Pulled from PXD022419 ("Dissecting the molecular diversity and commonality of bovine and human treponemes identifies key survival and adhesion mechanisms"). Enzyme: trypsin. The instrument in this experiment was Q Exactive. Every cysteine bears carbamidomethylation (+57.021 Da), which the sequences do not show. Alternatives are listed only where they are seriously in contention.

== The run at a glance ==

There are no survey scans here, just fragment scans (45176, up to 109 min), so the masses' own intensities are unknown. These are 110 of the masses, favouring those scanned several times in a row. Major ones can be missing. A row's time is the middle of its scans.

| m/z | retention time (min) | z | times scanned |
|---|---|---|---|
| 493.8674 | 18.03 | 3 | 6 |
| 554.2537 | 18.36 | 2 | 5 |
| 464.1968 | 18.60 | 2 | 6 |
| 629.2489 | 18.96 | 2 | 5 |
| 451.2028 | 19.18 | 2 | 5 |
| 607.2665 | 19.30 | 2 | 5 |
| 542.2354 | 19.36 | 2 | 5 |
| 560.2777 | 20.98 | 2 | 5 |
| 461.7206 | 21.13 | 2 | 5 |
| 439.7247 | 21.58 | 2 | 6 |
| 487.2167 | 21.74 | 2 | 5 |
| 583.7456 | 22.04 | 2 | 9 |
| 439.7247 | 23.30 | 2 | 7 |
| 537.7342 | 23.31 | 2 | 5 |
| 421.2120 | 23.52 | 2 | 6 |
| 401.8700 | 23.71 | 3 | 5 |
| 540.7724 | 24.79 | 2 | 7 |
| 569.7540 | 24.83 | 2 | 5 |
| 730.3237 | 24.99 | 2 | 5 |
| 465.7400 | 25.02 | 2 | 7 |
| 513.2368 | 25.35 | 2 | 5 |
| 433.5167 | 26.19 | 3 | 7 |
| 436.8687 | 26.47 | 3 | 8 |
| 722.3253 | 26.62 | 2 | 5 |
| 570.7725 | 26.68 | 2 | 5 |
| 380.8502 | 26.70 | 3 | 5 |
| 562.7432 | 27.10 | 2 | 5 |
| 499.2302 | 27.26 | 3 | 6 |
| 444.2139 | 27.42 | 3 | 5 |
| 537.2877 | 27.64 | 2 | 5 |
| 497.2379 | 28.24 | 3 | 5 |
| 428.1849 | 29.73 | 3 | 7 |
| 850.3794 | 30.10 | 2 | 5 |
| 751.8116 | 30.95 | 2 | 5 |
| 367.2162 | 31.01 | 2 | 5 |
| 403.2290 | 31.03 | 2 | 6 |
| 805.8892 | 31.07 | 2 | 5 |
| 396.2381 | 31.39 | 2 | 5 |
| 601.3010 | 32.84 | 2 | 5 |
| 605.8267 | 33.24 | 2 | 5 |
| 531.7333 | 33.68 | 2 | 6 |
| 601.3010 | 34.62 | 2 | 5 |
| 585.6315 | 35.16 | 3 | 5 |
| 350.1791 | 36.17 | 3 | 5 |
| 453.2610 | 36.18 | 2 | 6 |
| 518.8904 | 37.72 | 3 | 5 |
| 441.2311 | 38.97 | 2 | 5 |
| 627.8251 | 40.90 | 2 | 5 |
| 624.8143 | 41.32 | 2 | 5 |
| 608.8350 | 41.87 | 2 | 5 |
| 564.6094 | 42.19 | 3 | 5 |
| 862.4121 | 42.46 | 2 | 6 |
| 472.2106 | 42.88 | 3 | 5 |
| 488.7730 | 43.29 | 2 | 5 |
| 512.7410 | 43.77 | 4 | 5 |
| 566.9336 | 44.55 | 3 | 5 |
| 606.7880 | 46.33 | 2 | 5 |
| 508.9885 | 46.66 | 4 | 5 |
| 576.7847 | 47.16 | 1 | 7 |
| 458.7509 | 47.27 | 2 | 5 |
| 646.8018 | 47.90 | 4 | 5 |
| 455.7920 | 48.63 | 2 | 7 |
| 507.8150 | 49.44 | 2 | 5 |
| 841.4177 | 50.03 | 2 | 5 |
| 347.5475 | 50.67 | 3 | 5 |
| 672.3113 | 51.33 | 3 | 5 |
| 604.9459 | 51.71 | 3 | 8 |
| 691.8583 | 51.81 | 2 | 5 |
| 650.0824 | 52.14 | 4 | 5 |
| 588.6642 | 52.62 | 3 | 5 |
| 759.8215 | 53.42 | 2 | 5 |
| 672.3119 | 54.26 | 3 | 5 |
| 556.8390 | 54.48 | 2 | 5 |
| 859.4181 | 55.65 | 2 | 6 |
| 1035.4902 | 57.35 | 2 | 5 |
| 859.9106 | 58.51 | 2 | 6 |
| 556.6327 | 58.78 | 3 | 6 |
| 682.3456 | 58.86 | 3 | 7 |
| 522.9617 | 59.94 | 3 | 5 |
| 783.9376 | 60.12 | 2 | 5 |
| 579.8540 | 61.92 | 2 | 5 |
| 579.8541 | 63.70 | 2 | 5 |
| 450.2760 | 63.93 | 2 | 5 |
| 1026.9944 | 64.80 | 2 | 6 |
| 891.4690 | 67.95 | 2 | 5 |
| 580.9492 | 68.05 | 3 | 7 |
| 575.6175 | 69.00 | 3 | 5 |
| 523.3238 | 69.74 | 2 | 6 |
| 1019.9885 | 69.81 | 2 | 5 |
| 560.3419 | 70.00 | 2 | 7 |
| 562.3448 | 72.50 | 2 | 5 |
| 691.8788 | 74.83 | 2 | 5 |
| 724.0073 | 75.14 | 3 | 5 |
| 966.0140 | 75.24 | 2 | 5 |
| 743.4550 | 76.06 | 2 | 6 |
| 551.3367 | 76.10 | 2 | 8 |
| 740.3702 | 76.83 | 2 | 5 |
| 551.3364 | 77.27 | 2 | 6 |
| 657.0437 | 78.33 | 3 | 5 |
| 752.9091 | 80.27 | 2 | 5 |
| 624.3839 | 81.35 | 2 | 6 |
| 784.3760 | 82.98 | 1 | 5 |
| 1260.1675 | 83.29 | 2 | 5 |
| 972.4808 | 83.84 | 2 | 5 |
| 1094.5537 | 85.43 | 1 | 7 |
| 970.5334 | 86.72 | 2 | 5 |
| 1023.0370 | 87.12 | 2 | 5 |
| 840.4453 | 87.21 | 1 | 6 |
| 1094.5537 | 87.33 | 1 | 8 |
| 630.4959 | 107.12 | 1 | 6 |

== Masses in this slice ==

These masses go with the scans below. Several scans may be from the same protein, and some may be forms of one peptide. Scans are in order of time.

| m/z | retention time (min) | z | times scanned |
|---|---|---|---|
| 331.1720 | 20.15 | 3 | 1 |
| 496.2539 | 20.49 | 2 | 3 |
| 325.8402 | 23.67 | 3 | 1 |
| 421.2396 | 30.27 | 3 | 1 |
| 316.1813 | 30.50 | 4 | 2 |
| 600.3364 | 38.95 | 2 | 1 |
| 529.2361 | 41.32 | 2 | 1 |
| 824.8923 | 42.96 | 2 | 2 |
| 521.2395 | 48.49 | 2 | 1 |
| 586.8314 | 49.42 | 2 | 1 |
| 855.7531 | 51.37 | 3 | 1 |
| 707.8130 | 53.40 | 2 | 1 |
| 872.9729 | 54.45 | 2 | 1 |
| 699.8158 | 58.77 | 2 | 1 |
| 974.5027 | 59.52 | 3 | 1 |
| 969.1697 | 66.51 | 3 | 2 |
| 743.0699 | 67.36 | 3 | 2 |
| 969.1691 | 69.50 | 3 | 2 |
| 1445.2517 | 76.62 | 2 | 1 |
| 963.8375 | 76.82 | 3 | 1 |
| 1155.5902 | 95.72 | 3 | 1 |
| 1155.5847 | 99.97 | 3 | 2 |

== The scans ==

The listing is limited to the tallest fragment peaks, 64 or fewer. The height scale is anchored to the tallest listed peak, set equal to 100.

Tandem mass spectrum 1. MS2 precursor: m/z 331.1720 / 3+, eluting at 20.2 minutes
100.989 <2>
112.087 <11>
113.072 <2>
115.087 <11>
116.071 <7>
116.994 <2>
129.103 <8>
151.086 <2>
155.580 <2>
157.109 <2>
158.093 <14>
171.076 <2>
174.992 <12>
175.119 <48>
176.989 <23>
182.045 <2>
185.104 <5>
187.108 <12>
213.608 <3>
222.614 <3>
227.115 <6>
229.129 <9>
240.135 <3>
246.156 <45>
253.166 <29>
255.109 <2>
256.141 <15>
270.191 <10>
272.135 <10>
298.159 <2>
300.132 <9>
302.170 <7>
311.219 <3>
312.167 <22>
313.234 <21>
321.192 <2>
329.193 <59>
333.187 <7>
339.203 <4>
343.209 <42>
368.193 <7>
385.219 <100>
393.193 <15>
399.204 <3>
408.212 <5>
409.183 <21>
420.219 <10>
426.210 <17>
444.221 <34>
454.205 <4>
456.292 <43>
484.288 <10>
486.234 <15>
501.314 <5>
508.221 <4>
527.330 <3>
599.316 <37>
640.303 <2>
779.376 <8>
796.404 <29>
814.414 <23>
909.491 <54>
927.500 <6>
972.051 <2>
Ions assigned:
385.219,b3
329.193,y3-CH4SO
175.119,y1
246.156,y2
456.292,a4
599.316,b5
444.221,y4-CH4SO
253.166,b2-NH3
814.414,y7-CH4SO
393.193,y3
486.234,RDVD internal
158.093,y1-NH3
112.087,Imm-R-NH3
484.288,b4
270.191,b2
229.129,y2-NH3
368.193,b3-NH3
508.221,y4
157.109,y1-H2O
Best hit: IRDVDM[Oxidation]AR
Assignment confidence: high, 99%
Lower-ranked matches: none found
From: Flagellin (TPE_2046, S5ZW21, Treponema pedis)

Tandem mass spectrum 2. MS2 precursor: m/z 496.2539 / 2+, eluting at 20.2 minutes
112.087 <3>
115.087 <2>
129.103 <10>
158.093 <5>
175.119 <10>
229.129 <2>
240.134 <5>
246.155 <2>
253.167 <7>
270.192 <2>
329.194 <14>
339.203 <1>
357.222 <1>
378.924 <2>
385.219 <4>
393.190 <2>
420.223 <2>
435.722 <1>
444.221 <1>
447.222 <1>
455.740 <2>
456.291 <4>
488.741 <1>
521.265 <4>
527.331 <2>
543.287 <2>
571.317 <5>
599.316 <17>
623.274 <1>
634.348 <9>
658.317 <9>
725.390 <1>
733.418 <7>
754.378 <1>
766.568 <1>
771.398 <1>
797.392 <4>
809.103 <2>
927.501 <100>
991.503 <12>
Same neutral mass as scan 1, at another charge and at about the same time. The peaks in common include that scan's b2, b3, b5, y1, y2 and y3.
Ions assigned:
599.316,b5
329.194,y3-CH4SO
991.503,precursor
175.119,y1
658.317,y6-CH4SO
253.167,b2-NH3
158.093,y1-NH3
571.317,a5
385.219,b3
112.087,Imm-R-NH3
246.155,y2
270.192,b2
543.287,y5-CH4SO
393.190,y3
229.129,y2-NH3
357.222,a3
444.221,y4-CH4SO
Best hit: IRDVDM[Oxidation]AR
Assignment confidence: high, 99%
Lower-ranked matches: none found
From: Flagellin (TPE_2046, S5ZW21, Treponema pedis)

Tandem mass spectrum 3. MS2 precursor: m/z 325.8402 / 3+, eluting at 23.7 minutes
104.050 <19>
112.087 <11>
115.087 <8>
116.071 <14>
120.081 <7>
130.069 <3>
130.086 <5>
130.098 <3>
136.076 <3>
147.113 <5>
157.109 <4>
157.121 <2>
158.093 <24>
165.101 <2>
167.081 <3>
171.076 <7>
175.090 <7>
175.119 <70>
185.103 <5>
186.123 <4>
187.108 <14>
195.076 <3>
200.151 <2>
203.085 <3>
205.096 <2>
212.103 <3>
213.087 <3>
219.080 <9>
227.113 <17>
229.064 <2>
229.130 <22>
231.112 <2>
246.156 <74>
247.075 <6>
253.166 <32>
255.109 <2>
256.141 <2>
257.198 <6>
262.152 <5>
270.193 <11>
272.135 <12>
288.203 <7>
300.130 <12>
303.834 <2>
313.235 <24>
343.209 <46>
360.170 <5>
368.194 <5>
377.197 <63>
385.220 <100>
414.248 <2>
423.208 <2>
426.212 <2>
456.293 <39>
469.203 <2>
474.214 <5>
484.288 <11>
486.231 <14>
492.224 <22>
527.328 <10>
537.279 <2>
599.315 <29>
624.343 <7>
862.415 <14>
Compared with scan 2, this peptide measures about 15.99 Da lighter. The peaks in common include that scan's b2, b3, b5, y1 and y2. Moved by the same mass: scan 2's y3 to 377.197.
Ions assigned:
385.220,b3
246.156,y2
175.119,y1
377.197,y3
456.293,a4
253.166,b2-NH3
599.315,b5
158.093,y1-NH3
229.130,y2-NH3
492.224,y4
862.415,y7
486.231,RDVD internal
272.135,RD internal
270.193,b2
484.288,b4
112.087,Imm-R-NH3
219.080,DM-CO internal
175.090,MA-CO internal
247.075,DM internal
474.214,y4-H2O
368.194,b3-NH3
360.170,y3-NH3
157.109,y1-H2O
203.085,MA internal
Best hit: IRDVDMAR
Assignment confidence: high, 99%
Lower-ranked matches: none found
From: Flagellin (TPE_2046, S5ZW21, Treponema pedis)

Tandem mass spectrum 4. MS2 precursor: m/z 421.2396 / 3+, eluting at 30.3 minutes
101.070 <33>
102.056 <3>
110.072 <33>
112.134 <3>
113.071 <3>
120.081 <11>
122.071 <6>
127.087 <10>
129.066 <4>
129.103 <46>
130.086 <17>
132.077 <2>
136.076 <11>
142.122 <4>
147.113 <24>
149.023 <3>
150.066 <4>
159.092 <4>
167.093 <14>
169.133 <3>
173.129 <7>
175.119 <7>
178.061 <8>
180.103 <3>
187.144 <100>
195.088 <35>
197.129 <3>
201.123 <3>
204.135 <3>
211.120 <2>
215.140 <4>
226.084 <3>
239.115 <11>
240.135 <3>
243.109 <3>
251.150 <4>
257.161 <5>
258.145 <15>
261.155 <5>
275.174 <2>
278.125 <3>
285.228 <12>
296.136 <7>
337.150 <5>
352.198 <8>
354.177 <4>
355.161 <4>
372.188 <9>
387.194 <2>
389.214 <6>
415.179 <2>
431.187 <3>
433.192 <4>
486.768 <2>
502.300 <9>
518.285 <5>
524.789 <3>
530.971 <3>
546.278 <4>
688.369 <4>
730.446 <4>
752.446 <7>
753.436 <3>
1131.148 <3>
Ions assigned:
187.144,a2
129.103,y1-H2O
101.070,Imm-Q
110.072,Imm-H
147.113,y1
130.086,y1-NH3
258.145,y2-NH3
372.188,y3-NH3
502.300,y4
352.198,THL internal
296.136,GHT internal
752.446,y6
389.214,y3
257.161,y2-H2O
215.140,b2
197.129,b2-H2O
278.125,GHT-H2O internal
486.768,y8-H2O^2
275.174,y2
Best hit: TLGHTHLLNQK
Assignment confidence: high, 99%
Lower-ranked matches: none found
From: Flagellin (TPE_2046, S5ZW21, Treponema pedis)

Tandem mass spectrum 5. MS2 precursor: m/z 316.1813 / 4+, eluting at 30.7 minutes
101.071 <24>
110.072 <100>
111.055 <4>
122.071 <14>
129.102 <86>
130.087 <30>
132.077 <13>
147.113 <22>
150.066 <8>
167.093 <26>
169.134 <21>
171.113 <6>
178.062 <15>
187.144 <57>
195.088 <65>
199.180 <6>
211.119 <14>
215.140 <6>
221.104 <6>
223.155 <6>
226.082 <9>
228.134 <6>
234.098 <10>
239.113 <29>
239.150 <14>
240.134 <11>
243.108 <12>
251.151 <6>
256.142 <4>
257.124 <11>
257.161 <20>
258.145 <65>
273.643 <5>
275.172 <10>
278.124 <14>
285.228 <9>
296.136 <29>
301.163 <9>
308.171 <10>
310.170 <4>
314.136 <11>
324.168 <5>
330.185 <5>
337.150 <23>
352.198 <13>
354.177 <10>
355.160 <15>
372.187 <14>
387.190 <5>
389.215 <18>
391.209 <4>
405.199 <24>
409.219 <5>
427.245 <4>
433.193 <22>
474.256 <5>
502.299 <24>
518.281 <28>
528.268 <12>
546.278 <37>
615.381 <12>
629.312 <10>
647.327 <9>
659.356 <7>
The same neutral mass as scan 4, in a different charge state and at about the same time. Shared peaks include scan 4's b2, y1, y2, y3 and y4.
Ions assigned:
110.072,Imm-H
129.102,y1-H2O
258.145,y2-NH3
187.144,a2
130.087,y1-NH3
296.136,GHT internal
101.071,Imm-Q
502.299,y4
433.193,GHTH internal
147.113,y1
257.161,y2-H2O
389.215,y3
278.124,GHT-H2O internal
372.187,y3-NH3
352.198,THL internal
615.381,y5
308.171,LGH internal
275.172,y2
629.312,b6-H2O
647.327,b6
215.140,b2
409.219,b4
324.168,b6^2
427.245,y7^2
391.209,b4-H2O
Best hit: TLGHTHLLNQK
Assignment confidence: high, 99%
Lower-ranked matches: none found
From: Flagellin (TPE_2046, S5ZW21, Treponema pedis)

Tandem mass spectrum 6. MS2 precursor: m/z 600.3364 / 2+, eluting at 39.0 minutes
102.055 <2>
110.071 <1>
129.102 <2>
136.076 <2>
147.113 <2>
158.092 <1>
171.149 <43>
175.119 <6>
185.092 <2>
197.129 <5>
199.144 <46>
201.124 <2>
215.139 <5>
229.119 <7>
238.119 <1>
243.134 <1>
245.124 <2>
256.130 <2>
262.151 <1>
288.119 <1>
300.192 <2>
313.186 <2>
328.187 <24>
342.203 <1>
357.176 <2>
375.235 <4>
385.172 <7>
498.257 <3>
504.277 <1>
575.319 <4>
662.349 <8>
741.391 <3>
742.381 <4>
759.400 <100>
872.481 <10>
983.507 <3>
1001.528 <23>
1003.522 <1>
Ions assigned:
759.400,y7
199.144,b2
171.149,a2
328.187,b3
1001.528,y9
872.481,y8
662.349,y6
385.172,PSAE internal
229.119,VE internal
175.119,y1
215.139,EI-CO internal
375.235,y3
575.319,y5
741.391,y7-H2O
498.257,PSAEI internal
102.055,Imm-E
185.092,PS internal
300.192,a3
256.130,PSA internal
201.124,IS internal
245.124,y2-NH3
243.134,EI internal
238.119,PSA-H2O internal
288.119,SAE internal
158.092,y1-NH3
262.151,y2
504.277,y4
342.203,VEI internal
Best hit: VVEIPSAEISR
Assignment confidence: high, 99%
Lower-ranked matches: none found
From: Arginine deiminase (arcA, S6A2A1, Treponema pedis)

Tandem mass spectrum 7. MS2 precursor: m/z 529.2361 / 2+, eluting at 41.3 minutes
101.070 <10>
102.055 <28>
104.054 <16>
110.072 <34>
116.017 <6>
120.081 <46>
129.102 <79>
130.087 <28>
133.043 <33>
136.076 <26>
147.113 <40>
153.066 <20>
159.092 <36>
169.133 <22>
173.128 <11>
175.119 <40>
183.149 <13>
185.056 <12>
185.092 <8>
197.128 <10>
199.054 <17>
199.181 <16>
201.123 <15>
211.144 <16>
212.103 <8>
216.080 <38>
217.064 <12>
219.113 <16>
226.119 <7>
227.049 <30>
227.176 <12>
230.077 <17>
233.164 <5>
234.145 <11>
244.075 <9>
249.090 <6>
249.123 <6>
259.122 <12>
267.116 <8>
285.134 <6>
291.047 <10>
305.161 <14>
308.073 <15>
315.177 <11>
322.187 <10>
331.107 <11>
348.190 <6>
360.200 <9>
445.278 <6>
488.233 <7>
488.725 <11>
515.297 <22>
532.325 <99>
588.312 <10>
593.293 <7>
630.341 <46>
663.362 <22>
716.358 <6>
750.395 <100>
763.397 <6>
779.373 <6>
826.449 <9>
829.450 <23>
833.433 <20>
Ions assigned:
750.395,y6
532.325,y4
120.081,Imm-F
175.119,y1
133.043,a1
663.362,y5
515.297,y4-NH3
833.433,y7-CH4SO
104.054,Imm-M
308.073,b2
305.161,y2-NH3
331.107,b3-CH4SO
322.187,y2
244.075,b2-CH4SO
Best hit: CM[Oxidation]SMPLFR
Assignment confidence: high, 99%
Lower-ranked matches: none found
From: Arginine deiminase (arcA, S6A2A1, Treponema pedis)

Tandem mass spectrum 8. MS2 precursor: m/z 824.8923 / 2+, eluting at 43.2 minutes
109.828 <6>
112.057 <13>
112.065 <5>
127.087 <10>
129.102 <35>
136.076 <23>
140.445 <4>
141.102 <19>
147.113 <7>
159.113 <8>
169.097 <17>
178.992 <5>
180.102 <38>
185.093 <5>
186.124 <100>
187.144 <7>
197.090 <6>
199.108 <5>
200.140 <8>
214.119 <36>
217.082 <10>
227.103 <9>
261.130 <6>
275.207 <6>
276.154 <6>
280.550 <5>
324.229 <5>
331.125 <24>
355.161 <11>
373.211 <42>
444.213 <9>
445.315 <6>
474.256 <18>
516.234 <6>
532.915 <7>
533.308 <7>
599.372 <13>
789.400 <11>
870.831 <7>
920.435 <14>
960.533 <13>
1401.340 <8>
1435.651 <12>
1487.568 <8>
Ions assigned:
186.124,a2
373.211,y3
214.119,b2
129.102,y1-H2O
474.256,y4
920.435,y8
1435.651,y13
789.400,y7
217.082,SE internal
227.103,PE internal
147.113,y1
276.154,y2
197.090,b2-NH3
199.108,TP internal
Best hit: NVGSEEIMSIDTPEK
Assignment confidence: high, 99%
Lower-ranked matches: none found
From: Flagellin (TPE_2046, S5ZW21, Treponema pedis)

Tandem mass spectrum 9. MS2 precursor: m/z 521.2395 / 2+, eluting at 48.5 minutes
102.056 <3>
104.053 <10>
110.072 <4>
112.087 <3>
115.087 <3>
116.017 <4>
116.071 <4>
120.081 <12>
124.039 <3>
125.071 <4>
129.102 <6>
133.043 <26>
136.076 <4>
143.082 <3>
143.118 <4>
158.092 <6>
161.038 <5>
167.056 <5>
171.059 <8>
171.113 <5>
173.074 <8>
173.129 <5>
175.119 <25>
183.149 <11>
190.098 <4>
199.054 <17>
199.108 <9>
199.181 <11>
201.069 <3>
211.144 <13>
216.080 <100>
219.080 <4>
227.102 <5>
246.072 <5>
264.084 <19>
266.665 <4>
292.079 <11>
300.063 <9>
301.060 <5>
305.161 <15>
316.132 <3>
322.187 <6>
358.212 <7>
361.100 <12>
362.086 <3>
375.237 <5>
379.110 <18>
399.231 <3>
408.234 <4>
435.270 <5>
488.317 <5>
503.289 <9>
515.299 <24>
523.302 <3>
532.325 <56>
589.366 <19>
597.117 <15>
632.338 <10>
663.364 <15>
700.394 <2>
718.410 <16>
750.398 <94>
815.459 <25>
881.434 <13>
Compared with scan 7, the neutral mass is about 15.99 Da lighter. Shared peaks include scan 7's y1, y2, y4, y5 and y6. Shifted by that mass: that scan's b2 to 292.079.
Ions assigned:
750.398,y6
532.325,y4
133.043,a1
175.119,y1
515.299,y4-NH3
264.084,a2
379.110,b3
663.364,y5
305.161,y2-NH3
881.434,y7
211.144,PL internal
120.081,Imm-F
361.100,b3-H2O
292.079,b2
183.149,PL-CO internal
104.053,Imm-M
358.212,PLF internal
158.092,y1-NH3
322.187,y2
435.270,y3
219.080,MS internal
266.665,y4^2
316.132,SMP internal
112.087,Imm-R-NH3
201.069,MS-H2O internal
Best hit: CMSMPLFR
Assignment confidence: high, 99%
Lower-ranked matches: none found
From: Arginine deiminase (arcA, S6A2A1, Treponema pedis)
Probably co-isolated: LLPETLLSR [z=2] - y3 375.237, y4 488.317, y5 589.366, y6 718.410, y7 815.459

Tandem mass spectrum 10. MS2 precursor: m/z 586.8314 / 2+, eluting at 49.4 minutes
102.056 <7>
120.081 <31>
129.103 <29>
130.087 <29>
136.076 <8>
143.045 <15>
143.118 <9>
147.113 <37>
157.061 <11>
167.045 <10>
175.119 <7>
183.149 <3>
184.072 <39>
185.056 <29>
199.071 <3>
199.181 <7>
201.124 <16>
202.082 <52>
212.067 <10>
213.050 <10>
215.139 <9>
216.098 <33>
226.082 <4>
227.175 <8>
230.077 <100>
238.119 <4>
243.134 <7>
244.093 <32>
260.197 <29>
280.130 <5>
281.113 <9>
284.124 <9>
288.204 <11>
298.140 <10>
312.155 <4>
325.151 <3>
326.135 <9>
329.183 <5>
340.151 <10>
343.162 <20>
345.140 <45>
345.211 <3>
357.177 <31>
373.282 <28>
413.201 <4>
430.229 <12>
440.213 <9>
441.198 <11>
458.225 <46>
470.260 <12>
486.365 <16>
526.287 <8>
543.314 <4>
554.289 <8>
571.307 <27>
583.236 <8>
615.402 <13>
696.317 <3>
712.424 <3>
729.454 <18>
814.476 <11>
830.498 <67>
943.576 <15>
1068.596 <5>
Ions assigned:
230.077,b2
830.498,y7
202.082,a2
458.225,ITNE internal
345.140,TNE internal
147.113,y1
216.098,TN internal
244.093,NE internal
357.177,NEL internal
130.087,y1-NH3
260.197,y2
129.103,y1-H2O
373.282,y3
343.162,b3
729.454,y6
486.365,y4
943.576,y8
615.402,y5
470.260,NELL internal
212.067,b2-H2O
213.050,b2-NH3
215.139,IT internal
326.135,b3-NH3
227.175,LL internal
243.134,EL internal
102.056,Imm-E
199.181,LL-CO internal
329.183,ITN internal
226.082,NE-H2O internal
712.424,y6-NH3
325.151,b3-H2O
Best hit: NDITNELLLK
Assignment confidence: high, 99%
Lower-ranked matches: none found
From: Arginine deiminase (arcA, S6A2A1, Treponema pedis)

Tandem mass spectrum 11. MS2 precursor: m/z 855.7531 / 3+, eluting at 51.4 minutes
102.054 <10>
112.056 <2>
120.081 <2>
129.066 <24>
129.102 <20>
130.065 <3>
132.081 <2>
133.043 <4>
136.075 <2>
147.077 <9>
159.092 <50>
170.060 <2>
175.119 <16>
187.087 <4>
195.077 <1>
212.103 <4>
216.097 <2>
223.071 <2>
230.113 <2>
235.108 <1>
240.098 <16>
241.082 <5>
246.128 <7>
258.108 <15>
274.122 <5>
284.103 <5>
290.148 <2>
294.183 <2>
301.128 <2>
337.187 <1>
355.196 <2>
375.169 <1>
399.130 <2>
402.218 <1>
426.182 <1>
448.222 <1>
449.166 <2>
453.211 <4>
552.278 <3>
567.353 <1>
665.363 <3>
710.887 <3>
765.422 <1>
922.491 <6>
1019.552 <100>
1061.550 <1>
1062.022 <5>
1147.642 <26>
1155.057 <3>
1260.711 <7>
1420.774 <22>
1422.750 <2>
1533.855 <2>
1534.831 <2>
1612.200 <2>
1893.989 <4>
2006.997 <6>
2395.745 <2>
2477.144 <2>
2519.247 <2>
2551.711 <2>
Ions assigned:
1019.552,y9
159.092,Imm-W
1147.642,y10
1420.774,y12
175.119,y1
240.098,b2-H2O
258.108,b2
102.054,a1
246.128,LC-CO internal
1260.711,y11
922.491,y8
274.122,LC internal
241.082,b2-NH3
453.211,y3
133.043,Imm-C(cam)
710.887,y12^2
552.278,y4
665.363,y5
355.196,PGTV internal
1533.855,y13
216.097,NT internal
230.113,a2
301.128,WN internal
136.075,Imm-Y
290.148,y2
402.218,CIK internal
1061.550,y19^2
375.169,TLC internal
426.182,b3-H2O
567.353,PGTVIV internal
Best hit: EQWNDGSNTLCIKPGTVIVYDR
Assignment confidence: high, 99%
Lower-ranked matches: none found
From: Arginine deiminase (arcA, S6A2A1, Treponema pedis)

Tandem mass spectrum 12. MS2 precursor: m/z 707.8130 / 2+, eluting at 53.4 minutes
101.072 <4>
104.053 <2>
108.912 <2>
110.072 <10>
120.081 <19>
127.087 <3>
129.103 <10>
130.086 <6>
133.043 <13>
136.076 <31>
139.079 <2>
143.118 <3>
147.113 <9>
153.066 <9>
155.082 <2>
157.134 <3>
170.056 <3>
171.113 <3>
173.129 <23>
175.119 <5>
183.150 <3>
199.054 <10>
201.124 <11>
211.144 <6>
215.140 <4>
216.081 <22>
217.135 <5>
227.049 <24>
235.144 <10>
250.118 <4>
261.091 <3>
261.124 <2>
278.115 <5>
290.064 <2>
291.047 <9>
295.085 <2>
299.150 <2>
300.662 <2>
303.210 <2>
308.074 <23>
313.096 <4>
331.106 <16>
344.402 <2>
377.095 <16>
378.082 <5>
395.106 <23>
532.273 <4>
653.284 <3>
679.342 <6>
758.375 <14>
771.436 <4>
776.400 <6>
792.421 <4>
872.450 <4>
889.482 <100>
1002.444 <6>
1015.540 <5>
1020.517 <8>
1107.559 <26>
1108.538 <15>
Relative to scan 7, this peptide measures about 357.15 Da heavier. The peaks in common include that scan's b2. Moved by the same mass: that scan's y1 to 532.273 (y4 here), y2 to 679.342 (y5 here), y4 to 889.482 (y7 here), y5 to 1020.517 (y8 here), y6 to 1107.559 (y9 here).
Ions assigned:
889.482,y7
1107.559,y9
395.106,b3
308.074,b2
120.081,Imm-F
331.106,b3-CH4SO
377.095,b3-H2O
133.043,a1
1020.517,y8
211.144,PL internal
679.342,y5
872.450,y7-NH3
792.421,y6
532.273,y4
183.150,PL-CO internal
290.064,b2-H2O
104.053,Imm-M
Best hit: CM[Oxidation]SMPLFREDL
Assignment confidence: high, 99%
Lower-ranked matches: none found
From: Arginine deiminase (arcA, S6A2A1, Treponema pedis)

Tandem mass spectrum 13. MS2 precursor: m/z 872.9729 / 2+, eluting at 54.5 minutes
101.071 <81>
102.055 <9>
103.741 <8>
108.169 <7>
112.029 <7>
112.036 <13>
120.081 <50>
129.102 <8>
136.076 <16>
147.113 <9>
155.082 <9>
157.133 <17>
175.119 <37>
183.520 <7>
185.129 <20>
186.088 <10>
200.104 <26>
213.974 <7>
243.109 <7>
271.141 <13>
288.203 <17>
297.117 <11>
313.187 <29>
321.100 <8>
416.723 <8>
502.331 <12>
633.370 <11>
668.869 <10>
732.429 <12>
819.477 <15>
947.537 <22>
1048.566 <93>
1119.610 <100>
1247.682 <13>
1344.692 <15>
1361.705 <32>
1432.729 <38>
Ions assigned:
1119.610,y10
1048.566,y9
101.071,Imm-Q
175.119,y1
1361.705,y12
313.187,b3
200.104,AQ internal
947.537,y8
185.129,b2
157.133,a2
288.203,y2
819.477,y7
1344.692,y12-NH3
271.141,AQA internal
1247.682,y11
502.331,y4
633.370,y5
186.088,AN internal
243.109,NQ internal
Best hit: LAQANQATQSVMTLLR
Assignment confidence: high, 99%
Lower-ranked matches: none found
From: Flagellin (TPE_2046, S5ZW21, Treponema pedis)

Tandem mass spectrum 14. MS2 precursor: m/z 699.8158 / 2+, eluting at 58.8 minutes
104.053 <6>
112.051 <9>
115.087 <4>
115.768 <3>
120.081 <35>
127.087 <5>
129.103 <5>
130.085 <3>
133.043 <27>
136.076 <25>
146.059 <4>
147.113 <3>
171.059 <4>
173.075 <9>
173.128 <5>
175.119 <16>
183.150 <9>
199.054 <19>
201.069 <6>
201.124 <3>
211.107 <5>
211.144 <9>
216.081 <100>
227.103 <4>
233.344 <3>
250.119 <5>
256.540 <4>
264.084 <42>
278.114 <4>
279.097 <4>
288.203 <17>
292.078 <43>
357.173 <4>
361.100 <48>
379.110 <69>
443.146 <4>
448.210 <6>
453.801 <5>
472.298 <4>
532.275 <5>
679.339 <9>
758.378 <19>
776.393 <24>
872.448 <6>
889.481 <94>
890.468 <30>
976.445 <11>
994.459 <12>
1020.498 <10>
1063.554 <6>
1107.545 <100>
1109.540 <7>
Compared with scan 12, this peptide measures about 15.99 Da lighter. Recurring here: scan 12's y4, y5, y7 and y9. Moved by the same mass: scan 12's b2 to 292.078, b3 to 379.110.
Ions assigned:
1107.545,y9
889.481,y7
379.110,b3
361.100,b3-H2O
292.078,b2
264.084,a2
120.081,Imm-F
133.043,a1
758.378,PLFRED internal
211.144,PL internal
679.339,y5
183.150,PL-CO internal
872.448,y7-NH3
104.053,Imm-M
532.275,y4
Best hit: CMSMPLFREDL
Assignment confidence: high, 99%
Lower-ranked matches: none found
From: Arginine deiminase (arcA, S6A2A1, Treponema pedis)

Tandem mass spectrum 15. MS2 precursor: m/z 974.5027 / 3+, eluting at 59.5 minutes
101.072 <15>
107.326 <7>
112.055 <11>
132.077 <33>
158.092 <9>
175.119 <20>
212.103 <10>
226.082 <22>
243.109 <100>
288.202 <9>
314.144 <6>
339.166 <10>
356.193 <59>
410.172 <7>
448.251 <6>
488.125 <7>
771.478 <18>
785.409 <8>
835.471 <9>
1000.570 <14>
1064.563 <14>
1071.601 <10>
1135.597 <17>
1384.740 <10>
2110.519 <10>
Ions assigned:
243.109,b2
356.193,b3
226.082,b2-NH3
175.119,y1
1135.597,y10
101.072,Imm-Q
1000.570,y9-CH4SO
1064.563,y9
339.166,b3-NH3
835.471,y7
288.202,y2
158.092,y1-NH3
785.409,b7
314.144,QAN internal
Best hit: NQILTQSGTAM[Oxidation]LAQANQATQSVM[Oxidation]TLLR
Assignment confidence: fairly high, 90%
Lower-ranked matches: none found
From: Flagellin (TPE_2046, S5ZW21, Treponema pedis)

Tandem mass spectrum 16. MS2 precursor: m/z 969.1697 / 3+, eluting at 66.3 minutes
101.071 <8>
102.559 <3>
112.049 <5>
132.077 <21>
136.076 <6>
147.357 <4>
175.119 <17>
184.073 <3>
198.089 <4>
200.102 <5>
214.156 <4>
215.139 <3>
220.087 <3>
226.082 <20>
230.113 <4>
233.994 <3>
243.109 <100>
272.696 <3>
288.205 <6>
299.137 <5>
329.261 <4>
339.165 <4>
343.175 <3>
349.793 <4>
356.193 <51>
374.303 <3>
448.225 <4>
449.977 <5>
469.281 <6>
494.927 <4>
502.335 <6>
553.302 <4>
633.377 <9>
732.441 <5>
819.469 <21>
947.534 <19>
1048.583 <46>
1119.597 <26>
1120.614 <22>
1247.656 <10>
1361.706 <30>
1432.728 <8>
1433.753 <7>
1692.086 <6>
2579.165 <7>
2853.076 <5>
Relative to scan 15, this peptide measures about 16.00 Da lighter. The peaks in common include scan 15's b2, b3, y1 and y2. Shifted by that mass: that scan's y7 to 819.469, y9 to 1048.583, y10 to 1119.597.
Ions assigned:
243.109,b2
356.193,b3
1048.583,y9
1361.706,y12
1119.597,y10
819.469,y7
226.082,b2-NH3
947.534,y8
175.119,y1
1247.656,y11
633.377,y5
101.071,Imm-Q
469.281,b4
288.205,y2
502.335,y4
200.102,AQ internal
732.441,y6
230.113,TQ internal
339.165,b3-NH3
553.302,b5-NH3
215.139,LT internal
Best hit: NQILTQSGTAM[Oxidation]LAQANQATQSVMTLLR
Assignment confidence: high, 99%
Lower-ranked matches: none found
From: Flagellin (TPE_2046, S5ZW21, Treponema pedis)

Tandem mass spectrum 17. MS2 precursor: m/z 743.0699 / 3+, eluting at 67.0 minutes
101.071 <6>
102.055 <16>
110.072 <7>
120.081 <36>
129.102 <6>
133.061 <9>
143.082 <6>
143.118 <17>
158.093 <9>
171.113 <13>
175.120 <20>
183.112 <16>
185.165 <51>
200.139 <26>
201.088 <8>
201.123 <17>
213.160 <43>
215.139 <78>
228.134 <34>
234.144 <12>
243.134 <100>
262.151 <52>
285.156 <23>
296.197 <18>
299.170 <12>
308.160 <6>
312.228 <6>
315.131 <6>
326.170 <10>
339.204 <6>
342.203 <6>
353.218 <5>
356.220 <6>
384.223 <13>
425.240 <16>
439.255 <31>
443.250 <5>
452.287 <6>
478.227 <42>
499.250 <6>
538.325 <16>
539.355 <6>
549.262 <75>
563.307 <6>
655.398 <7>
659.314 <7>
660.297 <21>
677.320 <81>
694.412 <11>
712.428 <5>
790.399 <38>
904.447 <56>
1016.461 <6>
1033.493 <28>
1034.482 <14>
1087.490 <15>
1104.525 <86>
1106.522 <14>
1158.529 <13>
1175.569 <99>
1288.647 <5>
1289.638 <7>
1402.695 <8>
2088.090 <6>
Ions assigned:
243.134,b2
1175.569,y11
1104.525,y10
677.320,y6
215.139,a2
549.262,y5
904.447,y8
262.151,y2
478.227,y4
790.399,y7
228.134,IN internal
439.255,b4-H2O
1033.493,y9
200.139,IN-CO internal
285.156,GIN internal
660.297,y6-NH3
175.120,y1
143.118,GI-CO internal
201.123,TV internal
538.325,b5-H2O
183.112,TV-H2O internal
102.055,Imm-E
1087.490,y10-NH3
1158.529,y11-NH3
384.223,VGIN internal
171.113,GI internal
299.170,NIA internal
694.412,b7-H2O
158.093,y1-NH3
201.088,AE internal
1402.695,y13
659.314,y6-H2O
655.398,b6
1016.461,y9-NH3
356.220,b3
315.131,AEN internal
143.082,AA internal
101.071,Imm-Q
712.428,b7
443.250,ELTV internal
1288.647,y12
Best hit: LELTVVGINIAAENLQASESR
Assignment confidence: high, 99%
Lower-ranked matches: none found
From: Flagellin (TPE_2046, S5ZW21, Treponema pedis)

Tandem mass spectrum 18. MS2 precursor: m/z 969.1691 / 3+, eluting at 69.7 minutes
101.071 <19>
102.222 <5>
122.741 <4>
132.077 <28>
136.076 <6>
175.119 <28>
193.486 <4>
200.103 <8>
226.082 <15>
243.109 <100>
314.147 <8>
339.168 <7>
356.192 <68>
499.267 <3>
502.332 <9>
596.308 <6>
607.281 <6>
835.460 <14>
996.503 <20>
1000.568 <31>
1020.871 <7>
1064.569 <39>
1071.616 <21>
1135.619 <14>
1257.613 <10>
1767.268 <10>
Same precursor as scan 16, but 3 min later. A modification may sit on another residue here, which would move the fragments between the two sites. Shared peaks include that scan's b2, b3, y1 and y4.
Ions assigned:
243.109,b2
356.192,b3
1064.569,y9
175.119,y1
1071.616,y10-CH4SO
996.503,b10-H2O
101.071,Imm-Q
226.082,b2-NH3
835.460,y7
1135.619,y10
502.332,y4
200.103,AQ internal
314.147,QAN internal
339.168,b3-NH3
Best hit: NQILTQSGTAMLAQANQATQSVM[Oxidation]TLLR
Assignment confidence: fairly high, 90%
Lower-ranked matches: none found
From: Flagellin (TPE_2046, S5ZW21, Treponema pedis)

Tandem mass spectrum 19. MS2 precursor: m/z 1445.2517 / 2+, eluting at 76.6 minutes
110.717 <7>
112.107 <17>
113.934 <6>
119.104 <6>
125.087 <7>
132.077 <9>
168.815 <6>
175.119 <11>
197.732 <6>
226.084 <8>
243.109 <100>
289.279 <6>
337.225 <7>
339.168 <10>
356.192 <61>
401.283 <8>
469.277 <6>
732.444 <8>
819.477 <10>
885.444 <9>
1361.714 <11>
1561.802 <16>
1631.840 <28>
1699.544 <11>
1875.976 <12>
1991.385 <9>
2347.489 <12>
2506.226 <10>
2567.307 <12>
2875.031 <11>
Relative to scan 18, this peptide measures about 16.00 Da lighter. The peaks in common include that scan's b2, b3 and y1. Moved by the same mass: that scan's y7 to 819.477.
Ions assigned:
243.109,b2
356.192,b3
1631.840,y15
1875.976,y17
175.119,y1
1361.714,y12
339.168,b3-NH3
819.477,y7
401.283,y3
732.444,y6
226.084,b2-NH3
469.277,b4
Best hit: NQILTQSGTAMLAQANQATQSVMTLLR
Assignment confidence: fairly high, 90%
Lower-ranked matches: none found
From: Flagellin (TPE_2046, S5ZW21, Treponema pedis)

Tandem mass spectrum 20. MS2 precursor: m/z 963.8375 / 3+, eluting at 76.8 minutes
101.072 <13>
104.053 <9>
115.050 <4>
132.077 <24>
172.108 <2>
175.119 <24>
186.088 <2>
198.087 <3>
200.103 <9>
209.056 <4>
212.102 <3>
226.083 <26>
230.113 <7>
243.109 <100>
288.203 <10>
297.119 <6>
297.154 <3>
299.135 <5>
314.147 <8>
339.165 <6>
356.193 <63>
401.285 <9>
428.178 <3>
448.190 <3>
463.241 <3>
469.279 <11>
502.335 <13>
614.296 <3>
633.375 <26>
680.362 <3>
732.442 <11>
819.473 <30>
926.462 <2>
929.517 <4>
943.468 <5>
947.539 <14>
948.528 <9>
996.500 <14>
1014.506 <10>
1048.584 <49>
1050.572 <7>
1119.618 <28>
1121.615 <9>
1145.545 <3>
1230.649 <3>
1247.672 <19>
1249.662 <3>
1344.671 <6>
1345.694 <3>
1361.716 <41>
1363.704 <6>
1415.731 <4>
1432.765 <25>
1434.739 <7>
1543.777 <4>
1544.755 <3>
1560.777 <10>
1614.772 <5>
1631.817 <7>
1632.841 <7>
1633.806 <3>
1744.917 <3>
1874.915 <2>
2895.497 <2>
The same neutral mass as scan 19, at another charge and at about the same time. Shared peaks include scan 19's b2, b3, b4, y1, y3, y6, y7 and y12.
Ions assigned:
243.109,b2
356.193,b3
1048.584,y9
1361.716,y12
819.473,y7
1119.618,y10
226.083,b2-NH3
633.375,y5
1432.765,y13
175.119,y1
1247.672,y11
947.539,y8
996.500,b10-H2O
502.335,y4
101.072,Imm-Q
469.279,b4
732.442,y6
1014.506,b10
288.203,y2
104.053,Imm-M
200.103,AQ internal
401.285,y3
314.147,QAN internal
230.113,TQ internal
1344.671,y12-NH3
339.165,b3-NH3
943.468,b9
929.517,y8-H2O
1543.777,y14-NH3
1415.731,y13-NH3
1744.917,y16
1145.545,b11
212.102,TQ-H2O internal
680.362,b6-H2O
1230.649,y11-NH3
172.108,AQ-CO internal
926.462,b9-NH3
186.088,AN internal
Best hit: NQILTQSGTAMLAQANQATQSVMTLLR
Assignment confidence: high, 99%
Lower-ranked matches: none found
From: Flagellin (TPE_2046, S5ZW21, Treponema pedis)

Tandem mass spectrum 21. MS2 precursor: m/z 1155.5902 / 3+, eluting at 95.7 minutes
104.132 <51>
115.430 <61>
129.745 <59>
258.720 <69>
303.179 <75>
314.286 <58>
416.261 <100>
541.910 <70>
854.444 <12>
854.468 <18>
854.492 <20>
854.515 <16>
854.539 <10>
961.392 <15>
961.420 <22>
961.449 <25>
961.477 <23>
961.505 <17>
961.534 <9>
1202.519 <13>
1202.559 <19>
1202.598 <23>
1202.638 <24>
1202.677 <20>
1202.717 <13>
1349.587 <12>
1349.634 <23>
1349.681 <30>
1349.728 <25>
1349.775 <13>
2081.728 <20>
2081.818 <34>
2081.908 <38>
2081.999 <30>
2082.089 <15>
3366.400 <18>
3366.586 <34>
Ions assigned:
416.261,y3
303.179,y2
1349.728,y11
1202.638,y10
961.505,y8
Best hit: GLNQASTNAQNGISFIQVAEAFLQETTDVIQR picked at isotope +1
Assignment confidence: low, 55%
Lower-ranked matches: none found
From: Flagellin (TPE_2046, S5ZW21, Treponema pedis), if the peptide is right

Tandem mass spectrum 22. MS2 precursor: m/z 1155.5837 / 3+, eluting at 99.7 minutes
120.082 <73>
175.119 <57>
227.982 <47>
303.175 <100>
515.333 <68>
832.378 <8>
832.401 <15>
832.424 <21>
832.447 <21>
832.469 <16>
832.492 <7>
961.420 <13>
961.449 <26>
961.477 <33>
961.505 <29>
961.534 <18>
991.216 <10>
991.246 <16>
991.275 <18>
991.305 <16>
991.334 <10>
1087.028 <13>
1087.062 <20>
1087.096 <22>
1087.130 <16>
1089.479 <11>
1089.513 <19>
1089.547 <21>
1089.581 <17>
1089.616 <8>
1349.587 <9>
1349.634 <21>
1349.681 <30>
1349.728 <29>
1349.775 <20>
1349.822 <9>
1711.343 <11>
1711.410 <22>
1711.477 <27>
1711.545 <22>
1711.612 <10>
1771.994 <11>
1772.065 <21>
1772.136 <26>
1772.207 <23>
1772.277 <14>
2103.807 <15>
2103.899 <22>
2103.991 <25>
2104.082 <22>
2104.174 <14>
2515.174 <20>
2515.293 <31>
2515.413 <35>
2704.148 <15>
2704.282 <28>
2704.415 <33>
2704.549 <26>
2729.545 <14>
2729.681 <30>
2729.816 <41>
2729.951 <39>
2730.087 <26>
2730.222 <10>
Ions assigned:
303.175,y2
120.082,Imm-F
515.333,y4
175.119,y1
1349.728,y11
961.505,y8
1089.547,y9
832.447,y7
Best hit: GLNQASTNAQN[Deamidated]GISFIQVAEAFLQETTDVIQR
Assignment confidence: low, 40%
Lower-ranked matches: GLNQASTN[Deamidated]AQNGISFIQVAEAFLQETTDVIQR (very low, 5%); GLN[Deamidated]QASTNAQNGISFIQVAEAFLQETTDVIQR (very low, 5%)
From: Flagellin (TPE_2046, S5ZW21, Treponema pedis), if the peptide is right

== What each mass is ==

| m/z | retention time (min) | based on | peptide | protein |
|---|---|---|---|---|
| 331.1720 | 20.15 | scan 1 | IRDVDM[Oxidation]AR | Flagellin (S5ZW21) |
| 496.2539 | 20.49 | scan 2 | IRDVDM[Oxidation]AR | Flagellin (S5ZW21) |
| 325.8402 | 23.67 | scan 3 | IRDVDMAR | Flagellin (S5ZW21) |
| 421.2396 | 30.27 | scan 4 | TLGHTHLLNQK | Flagellin (S5ZW21) |
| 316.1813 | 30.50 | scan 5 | TLGHTHLLNQK | Flagellin (S5ZW21) |
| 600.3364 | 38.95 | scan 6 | VVEIPSAEISR | arcA |
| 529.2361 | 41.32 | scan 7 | CM[Oxidation]SMPLFR | arcA |
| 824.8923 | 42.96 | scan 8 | NVGSEEIMSIDTPEK | Flagellin (S5ZW21) |
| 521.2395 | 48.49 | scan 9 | CMSMPLFR | arcA |
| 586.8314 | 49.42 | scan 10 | NDITNELLLK | arcA |
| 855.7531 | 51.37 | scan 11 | EQWNDGSNTLCIKPGTVIVYDR | arcA |
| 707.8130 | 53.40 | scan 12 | CM[Oxidation]SMPLFREDL | arcA |
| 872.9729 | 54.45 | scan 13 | LAQANQATQSVMTLLR | Flagellin (S5ZW21) |
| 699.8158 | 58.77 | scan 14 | CMSMPLFREDL | arcA |
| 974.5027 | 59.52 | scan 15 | NQILTQSGTAM[Oxidation]LAQANQATQSVM[Oxidation]TLLR | Flagellin (S5ZW21) |
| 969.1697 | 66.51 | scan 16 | NQILTQSGTAM[Oxidation]LAQANQATQSVMTLLR | Flagellin (S5ZW21) |
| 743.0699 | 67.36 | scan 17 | LELTVVGINIAAENLQASESR | Flagellin (S5ZW21) |
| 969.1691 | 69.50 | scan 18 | NQILTQSGTAMLAQANQATQSVM[Oxidation]TLLR | Flagellin (S5ZW21) |
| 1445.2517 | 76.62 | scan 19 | NQILTQSGTAMLAQANQATQSVMTLLR | Flagellin (S5ZW21) |
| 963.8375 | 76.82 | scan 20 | NQILTQSGTAMLAQANQATQSVMTLLR | Flagellin (S5ZW21) |
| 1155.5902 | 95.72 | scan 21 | GLNQASTNAQNGISFIQVAEAFLQETTDVIQR picked at isotope +1 (uncertain) | Flagellin (S5ZW21), if the peptide is right |
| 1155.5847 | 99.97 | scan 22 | GLNQASTNAQN[Deamidated]GISFIQVAEAFLQETTDVIQR (only a guess) | Flagellin (S5ZW21), if the peptide is right |

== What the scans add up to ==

- Scans 1, 2, 3, 4, 5, 8, 13, 15, 16, 17, 18, 19 and 20: 6 peptides of Flagellin (TPE_2046, S5ZW21, Treponema pedis). These scans cover residues 9-19, 175-189, 218-246 and 254-280 of its 280 residues. Scans 21 and 22 may belong here too.
- Scans 6, 7, 9, 10, 11, 12 and 14: 5 peptides of Arginine deiminase (arcA, S6A2A1, Treponema pedis). These scans cover residues 346-377, 382-392 and 399-409 of its 409 residues.